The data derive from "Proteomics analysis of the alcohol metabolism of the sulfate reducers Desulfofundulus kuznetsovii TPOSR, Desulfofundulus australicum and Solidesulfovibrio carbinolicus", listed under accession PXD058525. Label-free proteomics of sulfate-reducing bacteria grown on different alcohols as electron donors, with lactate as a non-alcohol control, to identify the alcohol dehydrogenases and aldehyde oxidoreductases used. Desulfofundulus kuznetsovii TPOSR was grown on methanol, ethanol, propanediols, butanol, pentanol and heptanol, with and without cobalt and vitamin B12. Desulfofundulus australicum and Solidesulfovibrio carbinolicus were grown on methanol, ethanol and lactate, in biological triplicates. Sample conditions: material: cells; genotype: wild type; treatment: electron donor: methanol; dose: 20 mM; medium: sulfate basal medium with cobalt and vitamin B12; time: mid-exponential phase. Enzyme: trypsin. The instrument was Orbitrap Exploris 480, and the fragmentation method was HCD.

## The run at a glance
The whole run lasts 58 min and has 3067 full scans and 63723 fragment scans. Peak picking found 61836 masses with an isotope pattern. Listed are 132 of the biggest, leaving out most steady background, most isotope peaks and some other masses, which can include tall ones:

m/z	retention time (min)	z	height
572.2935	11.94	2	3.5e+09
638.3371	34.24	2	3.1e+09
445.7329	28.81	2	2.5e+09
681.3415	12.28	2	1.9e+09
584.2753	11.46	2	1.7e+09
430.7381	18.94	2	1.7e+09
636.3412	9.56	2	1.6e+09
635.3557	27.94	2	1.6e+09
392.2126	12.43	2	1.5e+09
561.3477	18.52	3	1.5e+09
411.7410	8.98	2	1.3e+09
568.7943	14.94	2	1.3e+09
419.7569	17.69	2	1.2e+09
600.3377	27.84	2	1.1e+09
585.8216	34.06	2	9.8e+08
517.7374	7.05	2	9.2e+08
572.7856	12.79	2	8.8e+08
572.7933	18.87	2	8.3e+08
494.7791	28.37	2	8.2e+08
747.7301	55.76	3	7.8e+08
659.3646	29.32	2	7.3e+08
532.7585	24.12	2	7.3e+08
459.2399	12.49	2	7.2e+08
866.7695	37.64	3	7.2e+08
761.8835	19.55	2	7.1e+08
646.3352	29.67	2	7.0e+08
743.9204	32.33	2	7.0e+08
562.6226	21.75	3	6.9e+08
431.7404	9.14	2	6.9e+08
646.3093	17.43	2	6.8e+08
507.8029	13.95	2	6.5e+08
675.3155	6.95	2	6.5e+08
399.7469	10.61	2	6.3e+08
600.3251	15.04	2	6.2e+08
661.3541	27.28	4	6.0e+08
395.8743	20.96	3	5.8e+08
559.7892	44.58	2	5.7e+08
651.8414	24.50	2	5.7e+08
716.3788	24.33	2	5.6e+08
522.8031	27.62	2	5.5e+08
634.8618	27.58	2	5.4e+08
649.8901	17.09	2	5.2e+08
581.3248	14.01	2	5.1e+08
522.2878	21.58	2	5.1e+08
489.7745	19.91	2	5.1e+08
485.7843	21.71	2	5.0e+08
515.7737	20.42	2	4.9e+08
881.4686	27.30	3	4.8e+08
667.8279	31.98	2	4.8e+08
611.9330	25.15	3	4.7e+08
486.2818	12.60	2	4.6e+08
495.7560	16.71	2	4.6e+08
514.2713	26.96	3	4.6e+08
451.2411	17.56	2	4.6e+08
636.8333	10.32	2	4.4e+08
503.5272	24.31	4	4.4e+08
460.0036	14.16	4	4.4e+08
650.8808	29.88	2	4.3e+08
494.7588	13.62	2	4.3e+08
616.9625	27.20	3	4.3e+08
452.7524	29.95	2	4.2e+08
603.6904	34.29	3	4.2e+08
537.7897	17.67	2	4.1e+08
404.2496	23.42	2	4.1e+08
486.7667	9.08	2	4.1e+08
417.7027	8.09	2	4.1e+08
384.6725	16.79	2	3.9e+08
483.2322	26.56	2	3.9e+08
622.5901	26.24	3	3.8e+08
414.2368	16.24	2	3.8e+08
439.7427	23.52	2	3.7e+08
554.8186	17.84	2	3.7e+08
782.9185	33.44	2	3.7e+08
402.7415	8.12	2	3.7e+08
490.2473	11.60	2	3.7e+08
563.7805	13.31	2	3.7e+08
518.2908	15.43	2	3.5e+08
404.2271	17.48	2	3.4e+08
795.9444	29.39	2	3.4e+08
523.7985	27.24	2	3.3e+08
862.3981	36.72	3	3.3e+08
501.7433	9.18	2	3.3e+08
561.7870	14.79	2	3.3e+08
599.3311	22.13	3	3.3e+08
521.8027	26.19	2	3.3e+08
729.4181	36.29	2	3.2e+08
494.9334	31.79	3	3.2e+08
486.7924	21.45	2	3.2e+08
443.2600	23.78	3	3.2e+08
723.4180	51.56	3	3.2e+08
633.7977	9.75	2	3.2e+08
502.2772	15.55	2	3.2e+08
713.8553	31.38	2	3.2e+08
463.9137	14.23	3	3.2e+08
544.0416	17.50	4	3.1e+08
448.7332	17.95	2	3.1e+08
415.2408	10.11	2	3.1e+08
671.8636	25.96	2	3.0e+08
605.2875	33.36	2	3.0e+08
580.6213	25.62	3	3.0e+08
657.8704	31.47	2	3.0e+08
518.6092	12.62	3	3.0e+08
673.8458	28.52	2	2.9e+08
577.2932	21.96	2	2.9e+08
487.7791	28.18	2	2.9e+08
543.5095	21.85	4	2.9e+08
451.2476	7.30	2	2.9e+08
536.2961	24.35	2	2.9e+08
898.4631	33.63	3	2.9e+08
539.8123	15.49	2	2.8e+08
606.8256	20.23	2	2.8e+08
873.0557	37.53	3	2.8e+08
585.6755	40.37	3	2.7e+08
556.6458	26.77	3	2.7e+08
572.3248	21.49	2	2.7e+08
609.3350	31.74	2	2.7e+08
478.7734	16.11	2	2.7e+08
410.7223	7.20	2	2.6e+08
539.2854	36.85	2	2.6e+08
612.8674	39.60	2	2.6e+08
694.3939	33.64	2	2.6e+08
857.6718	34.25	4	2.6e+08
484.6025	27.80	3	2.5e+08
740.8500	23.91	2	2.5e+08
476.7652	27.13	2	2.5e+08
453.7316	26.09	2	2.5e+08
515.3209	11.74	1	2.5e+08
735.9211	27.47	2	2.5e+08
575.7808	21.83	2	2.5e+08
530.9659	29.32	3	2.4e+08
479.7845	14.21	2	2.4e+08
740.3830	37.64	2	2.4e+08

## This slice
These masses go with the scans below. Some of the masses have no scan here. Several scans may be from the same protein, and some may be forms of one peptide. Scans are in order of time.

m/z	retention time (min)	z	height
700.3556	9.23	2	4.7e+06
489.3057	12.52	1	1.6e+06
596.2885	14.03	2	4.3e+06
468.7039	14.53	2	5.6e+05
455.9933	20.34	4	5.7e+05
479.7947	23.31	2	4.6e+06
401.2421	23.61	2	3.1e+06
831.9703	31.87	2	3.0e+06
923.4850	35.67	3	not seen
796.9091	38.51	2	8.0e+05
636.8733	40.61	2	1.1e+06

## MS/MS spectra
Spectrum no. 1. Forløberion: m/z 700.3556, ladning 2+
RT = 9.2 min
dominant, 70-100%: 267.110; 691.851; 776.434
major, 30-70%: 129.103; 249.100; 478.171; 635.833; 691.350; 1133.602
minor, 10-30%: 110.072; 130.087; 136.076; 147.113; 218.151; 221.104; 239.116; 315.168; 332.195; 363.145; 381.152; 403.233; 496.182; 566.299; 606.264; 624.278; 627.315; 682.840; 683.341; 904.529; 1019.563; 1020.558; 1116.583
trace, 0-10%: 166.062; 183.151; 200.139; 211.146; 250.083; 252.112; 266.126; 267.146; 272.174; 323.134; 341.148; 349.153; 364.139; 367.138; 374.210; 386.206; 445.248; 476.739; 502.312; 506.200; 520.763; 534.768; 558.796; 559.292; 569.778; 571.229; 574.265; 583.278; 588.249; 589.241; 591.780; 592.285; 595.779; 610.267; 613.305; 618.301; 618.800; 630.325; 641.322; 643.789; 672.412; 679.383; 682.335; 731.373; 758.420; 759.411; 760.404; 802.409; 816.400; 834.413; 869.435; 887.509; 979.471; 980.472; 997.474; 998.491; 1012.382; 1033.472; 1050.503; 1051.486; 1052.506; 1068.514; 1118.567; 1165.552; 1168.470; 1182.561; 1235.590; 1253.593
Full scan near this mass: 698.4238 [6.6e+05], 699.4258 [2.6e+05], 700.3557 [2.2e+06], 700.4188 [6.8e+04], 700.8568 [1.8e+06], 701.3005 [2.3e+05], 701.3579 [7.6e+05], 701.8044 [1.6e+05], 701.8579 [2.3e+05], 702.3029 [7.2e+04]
Identified fragments: imm. H 110.072 | y1-H2O 129.103 | y1-NH3 130.087 | imm. Y 136.076 | y1 147.113 | int(PL-CO) 183.151 | y2-H2O 200.139 | int(PL) 211.146 | y2 218.151 | a2 239.116 | b2-H2O 249.100 | int(HN) 252.112 | b2 267.110 | y3-NH3 315.168 | y3 332.195 | int(YAN) 349.153 | b3-H2O 363.145 | int(HND) 367.138 | int(PLY) 374.210 | b3 381.152 | y4-NH3 386.206 | y4 403.233 | int(PLYA) 445.248 | b4-H2O 478.171 | b4 496.182 | b9^2+ 534.768 | y10-NH3^2+ 558.796 | int(PLYAN) 559.292 | y5 566.299 | b10-NH3^2+ 583.278 | b10^2+ 591.780 | b10^2+ isotope 592.285 | b5-H2O 606.264 | b11-H2O^2+ 618.301 | b11-H2O^2+ isotope 618.800 | b5 624.278 | y11-NH3^2+ 627.315 | int(PLYANA) 630.325 | y11^2+ 635.833 | y6 679.383 | prec-H2O^2+ 691.350 | prec-NH3^2+ 691.851 | y7-NH3 759.411 | y7 776.434 | b7-H2O 816.400 | b7 834.413 | y8-NH3 887.509 | y8 904.529 | b8-H2O 979.471 | b8 997.474 | y9 1019.563 | y9 isotope 1020.558 | b9-H2O 1050.503 | b9-NH3 1051.486 | b9 1068.514 | y10-NH3 1116.583 | y10 1133.602 | b10 1182.561 | b11-H2O 1235.590 | b11 1253.593
Proposed sequence: EHNDKPLYANAK 99%
Protein: Biotin attachment protein (C3Y92_14700, A0A4P6HNQ0, Solidesulfovibrio carbinolicus)

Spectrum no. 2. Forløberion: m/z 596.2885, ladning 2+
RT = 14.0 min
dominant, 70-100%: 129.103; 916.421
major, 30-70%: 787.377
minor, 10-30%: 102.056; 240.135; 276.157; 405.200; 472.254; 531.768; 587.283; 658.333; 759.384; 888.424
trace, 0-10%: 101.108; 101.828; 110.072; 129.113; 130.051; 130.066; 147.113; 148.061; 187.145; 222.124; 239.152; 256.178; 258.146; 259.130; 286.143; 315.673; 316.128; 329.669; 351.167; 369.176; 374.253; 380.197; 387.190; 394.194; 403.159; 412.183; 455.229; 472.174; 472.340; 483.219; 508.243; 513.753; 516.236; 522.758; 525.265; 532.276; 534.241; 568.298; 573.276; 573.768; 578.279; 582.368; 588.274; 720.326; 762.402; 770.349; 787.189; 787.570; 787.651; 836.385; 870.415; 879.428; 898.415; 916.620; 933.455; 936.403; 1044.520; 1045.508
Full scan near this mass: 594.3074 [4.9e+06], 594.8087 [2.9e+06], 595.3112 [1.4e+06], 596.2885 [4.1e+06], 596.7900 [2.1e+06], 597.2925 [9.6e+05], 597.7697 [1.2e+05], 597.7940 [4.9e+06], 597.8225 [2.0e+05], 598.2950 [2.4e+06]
Identified fragments: imm. K 101.108 | imm. E 102.056 | imm. R 129.113 | y1-H2O 130.051 | y1 148.061 | b2-NH3 239.152 | b2 256.178 | y2-H2O 258.146 | y2-NH3 259.130 | y2 276.157 | int(WE) 316.128 | b5^2+ 329.669 | y3-H2O 387.190 | b6^2+ 394.194 | y3 405.200 | b4-NH3 455.229 | b4 472.254 | b8-H2O^2+ 513.753 | y4-H2O 516.236 | b8^2+ 522.758 | y4 534.241 | prec-H2O^2+ 587.283 | b5 658.333 | y5 720.326 | a6 759.384 | b6-NH3 770.349 | b6 787.377 | a7 888.424 | b7-H2O 898.415 | b7 916.421 | y7 936.403 | b8 1044.520
Proposed sequence: VRTDWEEKE 99%
Protein: Biotin attachment protein (C3Y92_14700, A0A4P6HNQ0, Solidesulfovibrio carbinolicus)

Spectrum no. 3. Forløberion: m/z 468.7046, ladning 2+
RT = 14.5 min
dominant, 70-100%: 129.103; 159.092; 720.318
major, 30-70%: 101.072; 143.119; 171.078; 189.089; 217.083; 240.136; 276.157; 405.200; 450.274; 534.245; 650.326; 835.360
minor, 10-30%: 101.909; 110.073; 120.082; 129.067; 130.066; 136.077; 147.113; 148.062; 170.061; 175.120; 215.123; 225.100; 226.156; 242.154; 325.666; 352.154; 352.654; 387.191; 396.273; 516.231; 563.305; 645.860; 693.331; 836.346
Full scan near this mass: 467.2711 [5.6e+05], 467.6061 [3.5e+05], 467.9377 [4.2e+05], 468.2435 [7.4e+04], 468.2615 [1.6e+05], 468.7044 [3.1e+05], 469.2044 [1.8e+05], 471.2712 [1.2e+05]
Compared with scan 2, this peptide measures about 255.17 Da lighter. The peaks in common include that scan's y1, y2, y3, y4 and y5. Shifted by that mass: that scan's b4 to 217.083 (b2 here).
Identified fragments: y1 148.062 | imm. W 159.092 | a2 189.089 | b2 217.083 | y2 276.157 | y5-NH3^2+ 352.154 | y3-H2O 387.191 | y3 405.200 | y4-H2O 516.231 | y4 534.245 | y5 720.318 | y6 835.360
Proposed sequence: TDWEEKE 99%
Protein: Biotin attachment protein (C3Y92_14700, A0A4P6HNQ0, Solidesulfovibrio carbinolicus)

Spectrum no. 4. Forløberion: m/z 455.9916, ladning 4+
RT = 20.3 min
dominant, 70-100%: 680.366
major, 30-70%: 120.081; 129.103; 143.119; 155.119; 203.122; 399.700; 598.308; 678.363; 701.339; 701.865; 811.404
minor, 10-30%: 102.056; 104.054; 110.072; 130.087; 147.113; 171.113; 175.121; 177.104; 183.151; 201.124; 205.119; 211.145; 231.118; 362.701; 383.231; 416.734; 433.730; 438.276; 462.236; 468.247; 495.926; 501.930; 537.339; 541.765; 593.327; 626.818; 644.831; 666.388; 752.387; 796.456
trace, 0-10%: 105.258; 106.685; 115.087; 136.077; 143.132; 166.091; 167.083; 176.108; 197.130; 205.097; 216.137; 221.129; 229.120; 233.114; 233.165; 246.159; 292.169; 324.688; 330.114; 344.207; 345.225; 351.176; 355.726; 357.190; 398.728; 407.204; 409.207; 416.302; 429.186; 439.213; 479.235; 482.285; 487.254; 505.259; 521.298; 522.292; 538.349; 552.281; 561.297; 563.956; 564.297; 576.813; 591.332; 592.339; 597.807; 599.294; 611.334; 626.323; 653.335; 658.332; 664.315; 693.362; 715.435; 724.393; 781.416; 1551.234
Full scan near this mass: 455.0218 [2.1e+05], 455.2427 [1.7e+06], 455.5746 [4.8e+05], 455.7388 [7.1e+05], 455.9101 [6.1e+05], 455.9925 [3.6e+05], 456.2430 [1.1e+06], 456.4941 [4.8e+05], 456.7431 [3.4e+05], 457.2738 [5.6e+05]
Identified fragments: no ion series assigned
Proposed sequence: not identified

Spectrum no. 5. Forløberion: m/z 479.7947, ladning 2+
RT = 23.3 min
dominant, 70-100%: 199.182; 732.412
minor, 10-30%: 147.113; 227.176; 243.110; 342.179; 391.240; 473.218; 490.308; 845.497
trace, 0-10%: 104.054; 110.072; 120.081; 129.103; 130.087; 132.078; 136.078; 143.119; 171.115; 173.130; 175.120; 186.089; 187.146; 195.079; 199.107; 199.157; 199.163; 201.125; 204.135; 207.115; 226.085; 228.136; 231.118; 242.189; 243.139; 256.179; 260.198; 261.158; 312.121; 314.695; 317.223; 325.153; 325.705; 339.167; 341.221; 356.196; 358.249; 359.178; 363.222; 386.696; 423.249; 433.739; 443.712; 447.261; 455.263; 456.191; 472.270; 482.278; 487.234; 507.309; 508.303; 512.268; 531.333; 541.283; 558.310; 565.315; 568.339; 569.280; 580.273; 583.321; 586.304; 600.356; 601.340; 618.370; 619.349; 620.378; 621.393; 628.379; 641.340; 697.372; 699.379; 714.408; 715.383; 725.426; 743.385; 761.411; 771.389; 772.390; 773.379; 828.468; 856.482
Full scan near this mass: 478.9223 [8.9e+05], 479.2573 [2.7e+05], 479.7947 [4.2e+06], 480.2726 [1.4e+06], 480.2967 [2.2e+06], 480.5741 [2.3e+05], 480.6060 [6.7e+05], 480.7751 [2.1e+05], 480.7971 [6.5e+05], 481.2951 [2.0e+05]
Identified fragments: imm. M 104.054 | y1-H2O 129.103 | y1-NH3 130.087 | y1 147.113 | a2 199.182 | b2 227.176 | int(IN) 228.136 | int(VM) 231.118 | y2-H2O 242.189 | int(NQ) 243.110 | y2 260.198 | b3 341.221 | int(NQV) 342.179 | int(INQ) 356.196 | int(QVM) 359.178 | y3 391.240 | y7^2+ 423.249 | int(INQV) 455.263 | int(NQVM) 473.218 | y4 490.308 | y5-NH3 601.340 | y5 618.370 | y6-NH3 715.383 | y6 732.412 | y7-NH3 828.468 | y7 845.497
Proposed sequence: LINQVMLK 99%
Protein: Small ribosomal subunit protein uS7 (rpsG, A0A1M6LYQ8, Desulfofundulus thermosubterraneus)

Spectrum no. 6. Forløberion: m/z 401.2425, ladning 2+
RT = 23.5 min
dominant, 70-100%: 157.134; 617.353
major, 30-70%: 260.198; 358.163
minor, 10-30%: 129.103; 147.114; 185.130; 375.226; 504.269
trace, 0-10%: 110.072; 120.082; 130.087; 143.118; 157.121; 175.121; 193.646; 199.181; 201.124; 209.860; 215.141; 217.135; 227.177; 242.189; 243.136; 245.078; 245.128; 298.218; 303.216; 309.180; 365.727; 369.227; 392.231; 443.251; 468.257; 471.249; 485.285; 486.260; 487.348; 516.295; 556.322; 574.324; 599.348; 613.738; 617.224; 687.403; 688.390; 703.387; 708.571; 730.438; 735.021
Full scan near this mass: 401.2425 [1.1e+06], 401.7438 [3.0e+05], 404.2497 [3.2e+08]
Identified fragments: y1-H2O 129.103 | y1-NH3 130.087 | y1 147.114 | a2 157.134 | b2 185.130 | int(LL-CO) 199.181 | int(LE-CO) 215.141 | int(LL) 227.177 | y2-H2O 242.189 | int(LE) 243.136 | int(ED) 245.078 | y2 260.198 | y5^2+ 309.180 | int(LED) 358.163 | y6^2+ 365.727 | y3 375.226 | int(LLED) 471.249 | y4-H2O 486.260 | y4 504.269 | y5-H2O 599.348 | y5 617.353 | y6 730.438
Proposed sequence: ALLEDIK 95%
Protein: Biotin attachment protein (C3Y92_14700, A0A4P6HNQ0, Solidesulfovibrio carbinolicus)

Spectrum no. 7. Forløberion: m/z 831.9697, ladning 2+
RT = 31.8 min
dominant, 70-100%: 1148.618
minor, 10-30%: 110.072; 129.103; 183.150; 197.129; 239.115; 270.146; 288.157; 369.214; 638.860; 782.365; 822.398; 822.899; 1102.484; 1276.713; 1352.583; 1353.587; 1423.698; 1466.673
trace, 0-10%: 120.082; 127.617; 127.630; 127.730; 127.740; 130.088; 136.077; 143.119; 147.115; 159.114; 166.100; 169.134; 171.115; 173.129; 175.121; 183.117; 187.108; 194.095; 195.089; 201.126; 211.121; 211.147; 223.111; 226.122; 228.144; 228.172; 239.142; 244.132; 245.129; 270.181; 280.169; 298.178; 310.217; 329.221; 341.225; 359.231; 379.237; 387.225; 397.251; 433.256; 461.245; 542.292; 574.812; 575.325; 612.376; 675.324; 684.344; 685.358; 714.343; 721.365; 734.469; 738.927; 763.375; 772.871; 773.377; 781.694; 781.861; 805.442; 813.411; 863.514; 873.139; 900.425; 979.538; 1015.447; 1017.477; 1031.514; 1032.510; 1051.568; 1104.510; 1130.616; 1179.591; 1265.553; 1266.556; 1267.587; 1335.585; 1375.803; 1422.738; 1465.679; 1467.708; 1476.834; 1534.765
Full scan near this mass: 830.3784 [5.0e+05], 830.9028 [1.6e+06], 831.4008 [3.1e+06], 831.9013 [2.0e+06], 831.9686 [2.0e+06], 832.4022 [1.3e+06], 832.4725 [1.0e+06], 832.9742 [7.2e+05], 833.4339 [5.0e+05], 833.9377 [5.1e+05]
Identified fragments: imm. F 120.082 | a2 159.114 | y1 175.121 | b2 187.108 | y2-NH3 245.129 | b3-H2O 270.146 | b3 288.157 | int(TVK) 329.221 | a4 359.231 | b4-H2O 369.214 | b4 387.225 | y10^2+ 574.812 | b6 612.376 | y11^2+ 638.860 | int(PGMELF) 675.324 | y6 734.469 | y13^2+ 738.927 | y7 863.514 | y9 1051.568 | y10-H2O 1130.616 | y10 1148.618 | y11 1276.713 | y12 1375.803 | y13 1476.834
Proposed sequence: SVTVKPGMELFIVSR 99%
Protein: Biotin attachment protein (C3Y92_14700, A0A4P6HNQ0, Solidesulfovibrio carbinolicus)
Looks chimeric with: VPLSYSDSEGGFFTR (2+), giving b2 197.129 | b3 310.217 | y8 900.425 | y9 1015.447 | y10 1102.484 | y11 1265.553 | y12 1352.583

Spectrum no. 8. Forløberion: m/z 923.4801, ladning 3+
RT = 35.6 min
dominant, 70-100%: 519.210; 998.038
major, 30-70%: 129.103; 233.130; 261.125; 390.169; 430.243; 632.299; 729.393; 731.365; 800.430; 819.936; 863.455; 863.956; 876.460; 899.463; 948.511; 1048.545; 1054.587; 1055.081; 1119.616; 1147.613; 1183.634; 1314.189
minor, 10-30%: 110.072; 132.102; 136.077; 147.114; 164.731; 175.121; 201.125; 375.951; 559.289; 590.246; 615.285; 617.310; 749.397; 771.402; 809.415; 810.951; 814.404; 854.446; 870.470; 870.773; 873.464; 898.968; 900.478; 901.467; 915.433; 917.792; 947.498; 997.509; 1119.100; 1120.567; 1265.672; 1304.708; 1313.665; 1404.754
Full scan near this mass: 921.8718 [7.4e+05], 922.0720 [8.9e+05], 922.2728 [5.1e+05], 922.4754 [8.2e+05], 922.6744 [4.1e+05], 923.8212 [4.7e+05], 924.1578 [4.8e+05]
Identified fragments: imm. H 110.072 | imm. Y 136.077 | y1 175.121 | int(VT) 201.125 | int(PY-CO) 233.130 | int(PY) 261.125 | int(PYE) 390.169 | y4 430.243 | int(PYEE) 519.210 | y5 559.289 | int(PYEEI) 632.299 | y7 729.393 | int(PYEEIV) 731.365 | y15^2+ 771.402 | y8 800.430 | y16^2+ 819.936 | y17-H2O^2+ 854.446 | y17^2+ 863.455 | y17^2+ isotope 863.956 | y18^2+ 898.968 | y18^2+ isotope 899.463 | y9 947.498 | y19^2+ 948.511 | y20^2+ 998.038 | y10 1048.545 | y21^2+ 1054.587 | y21^2+ isotope 1055.081 | y22^2+ 1119.100 | y11 1147.613 | y23^2+ 1183.634 | y25^2+ 1313.665 | y14 1404.754
Proposed sequence: AAPYEEIVVASPHTGVVTFAGIEPGTR 90%
Protein: Biotin attachment protein (C3Y92_14700, A0A4P6HNQ0, Solidesulfovibrio carbinolicus)

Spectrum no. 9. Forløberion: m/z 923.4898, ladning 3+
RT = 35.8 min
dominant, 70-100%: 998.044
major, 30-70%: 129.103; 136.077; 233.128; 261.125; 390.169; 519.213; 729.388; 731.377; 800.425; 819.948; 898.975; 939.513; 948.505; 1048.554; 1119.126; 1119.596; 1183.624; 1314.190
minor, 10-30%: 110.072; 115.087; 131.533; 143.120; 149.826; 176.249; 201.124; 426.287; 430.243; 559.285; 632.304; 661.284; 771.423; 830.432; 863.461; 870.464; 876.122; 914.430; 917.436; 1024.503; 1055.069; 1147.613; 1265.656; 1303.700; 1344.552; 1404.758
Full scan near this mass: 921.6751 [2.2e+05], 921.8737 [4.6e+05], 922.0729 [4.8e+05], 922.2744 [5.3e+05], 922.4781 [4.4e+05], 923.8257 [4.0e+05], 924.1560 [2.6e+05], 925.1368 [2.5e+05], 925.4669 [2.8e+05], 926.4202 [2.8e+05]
Same precursor as scan 8 and at about the same time. The peaks in common include that scan's y11, y14, y16^2+, y17^2+, y18^2+, y19^2+, y20^2+ and y23^2+.
Identified fragments: imm. H 110.072 | a2 115.087 | imm. Y 136.077 | int(VT) 201.124 | int(PY-CO) 233.128 | int(PY) 261.125 | int(PYE) 390.169 | y4 430.243 | int(PYEE) 519.213 | y5 559.285 | b6 661.284 | y7 729.388 | y8 800.425 | y16^2+ 819.948 | y17^2+ 863.461 | y25^3+ 876.122 | y18^2+ 898.975 | y19-H2O^2+ 939.513 | y19^2+ 948.505 | y20^2+ 998.044 | y10 1048.554 | y11 1147.613 | y23^2+ 1183.624 | y13 1303.700 | y14 1404.758
Proposed sequence: AAPYEEIVVASPHTGVVTFAGIEPGTR 99%
Protein: Biotin attachment protein (C3Y92_14700, A0A4P6HNQ0, Solidesulfovibrio carbinolicus)

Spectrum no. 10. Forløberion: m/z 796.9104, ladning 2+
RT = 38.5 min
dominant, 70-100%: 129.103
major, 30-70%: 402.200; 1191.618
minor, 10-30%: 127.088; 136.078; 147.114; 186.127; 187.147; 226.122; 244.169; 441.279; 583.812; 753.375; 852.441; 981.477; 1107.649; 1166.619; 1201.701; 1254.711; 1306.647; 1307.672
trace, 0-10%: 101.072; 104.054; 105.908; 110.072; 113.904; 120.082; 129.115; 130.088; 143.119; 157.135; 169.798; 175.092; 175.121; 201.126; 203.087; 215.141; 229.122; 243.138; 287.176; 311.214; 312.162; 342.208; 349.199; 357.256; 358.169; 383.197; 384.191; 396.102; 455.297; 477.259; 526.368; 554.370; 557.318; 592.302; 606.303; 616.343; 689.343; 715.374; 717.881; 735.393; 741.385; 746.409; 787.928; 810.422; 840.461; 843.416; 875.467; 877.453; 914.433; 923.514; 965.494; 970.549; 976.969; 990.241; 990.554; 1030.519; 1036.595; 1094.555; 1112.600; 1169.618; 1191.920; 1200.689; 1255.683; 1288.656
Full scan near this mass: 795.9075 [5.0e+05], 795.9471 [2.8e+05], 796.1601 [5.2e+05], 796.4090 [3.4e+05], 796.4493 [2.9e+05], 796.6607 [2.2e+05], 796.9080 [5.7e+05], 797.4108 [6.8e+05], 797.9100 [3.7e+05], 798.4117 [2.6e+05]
Identified fragments: imm. Q 101.072 | imm. M 104.054 | imm. F 120.082 | y1-H2O 129.103 | y1-NH3 130.088 | y1 147.114 | b3 287.176 | int(LEV) 342.208 | y3 349.199 | b4-H2O 384.191 | b4 402.200 | y4 477.259 | y5 606.303 | int(PLEVFE) 715.374 | y12^2+ 717.881 | b7 741.385 | y6 753.375 | b8 840.461 | y7 852.441 | y8 981.477 | y9 1094.555 | y10 1191.618 | y11-H2O 1288.656 | y11 1306.647
Proposed sequence: TGKDPLEVFEQAMK 99%
Protein: Small ribosomal subunit protein uS7 (rpsG, A0A1M6LYQ8, Desulfofundulus thermosubterraneus)

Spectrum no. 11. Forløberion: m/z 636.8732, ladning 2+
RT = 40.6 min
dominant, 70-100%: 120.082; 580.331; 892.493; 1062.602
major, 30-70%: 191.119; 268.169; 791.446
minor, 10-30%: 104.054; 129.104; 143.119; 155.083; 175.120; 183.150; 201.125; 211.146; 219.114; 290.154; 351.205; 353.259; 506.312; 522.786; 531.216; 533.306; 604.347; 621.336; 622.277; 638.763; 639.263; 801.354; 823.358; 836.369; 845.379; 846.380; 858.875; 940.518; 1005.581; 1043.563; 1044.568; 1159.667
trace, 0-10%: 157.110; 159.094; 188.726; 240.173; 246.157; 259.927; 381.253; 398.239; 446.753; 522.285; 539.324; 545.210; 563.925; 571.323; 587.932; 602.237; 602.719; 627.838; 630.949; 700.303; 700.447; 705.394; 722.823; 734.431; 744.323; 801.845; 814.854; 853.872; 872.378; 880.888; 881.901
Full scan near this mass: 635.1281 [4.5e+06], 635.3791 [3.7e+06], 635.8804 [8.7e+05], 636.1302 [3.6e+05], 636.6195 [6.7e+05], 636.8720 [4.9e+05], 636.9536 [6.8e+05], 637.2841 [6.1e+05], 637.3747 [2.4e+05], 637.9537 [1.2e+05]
Identified fragments: imm. F 120.082 | int(PG) 155.083 | y1-H2O 157.110 | y1 175.120 | a2 183.150 | b2 211.146 | a3 240.173 | y2 246.157 | b3 268.169 | a4 353.259 | b4 381.253 | y8^2+ 446.753 | y4 506.312 | b6 539.324 | y11-H2O^2+ 571.323 | y11^2+ 580.331 | y5 621.336 | y6 734.431 | y7 791.446 | y8 892.493 | y9 1005.581 | y10 1062.602 | y11 1159.667
Proposed sequence: LPGLTGLDFIAR 99%
Protein: Response regulator (C3Y92_15550, A0A4P6HP88, Solidesulfovibrio carbinolicus)

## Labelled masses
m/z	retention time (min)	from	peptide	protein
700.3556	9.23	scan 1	EHNDKPLYANAK	Biotin attachment protein (A0A4P6HNQ0)
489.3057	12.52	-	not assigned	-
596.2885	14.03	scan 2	VRTDWEEKE	Biotin attachment protein (A0A4P6HNQ0)
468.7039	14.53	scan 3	TDWEEKE	Biotin attachment protein (A0A4P6HNQ0)
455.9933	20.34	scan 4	not assigned	-
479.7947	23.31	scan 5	LINQVMLK	rpsG
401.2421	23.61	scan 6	ALLEDIK	Biotin attachment protein (A0A4P6HNQ0)
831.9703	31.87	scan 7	SVTVKPGMELFIVSR	Biotin attachment protein (A0A4P6HNQ0)
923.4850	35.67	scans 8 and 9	AAPYEEIVVASPHTGVVTFAGIEPGTR	Biotin attachment protein (A0A4P6HNQ0)
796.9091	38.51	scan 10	TGKDPLEVFEQAMK	rpsG
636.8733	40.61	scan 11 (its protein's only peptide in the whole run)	LPGLTGLDFIAR	Response regulator (A0A4P6HP88) (rests on one peptide)

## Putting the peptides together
- Scans 1, 2, 3, 6, 7, 8 and 9: 6 peptides of Biotin attachment protein (C3Y92_14700, A0A4P6HNQ0, Solidesulfovibrio carbinolicus). These scans cover residues 6-39, 61-72, 142-156 and 208-216 of its 216 residues.
- Scans 5 and 10: 2 peptides of Small ribosomal subunit protein uS7 (rpsG, A0A1M6LYQ8, Desulfofundulus thermosubterraneus). These scans cover residues 26-33 and 54-67 of its 156 residues.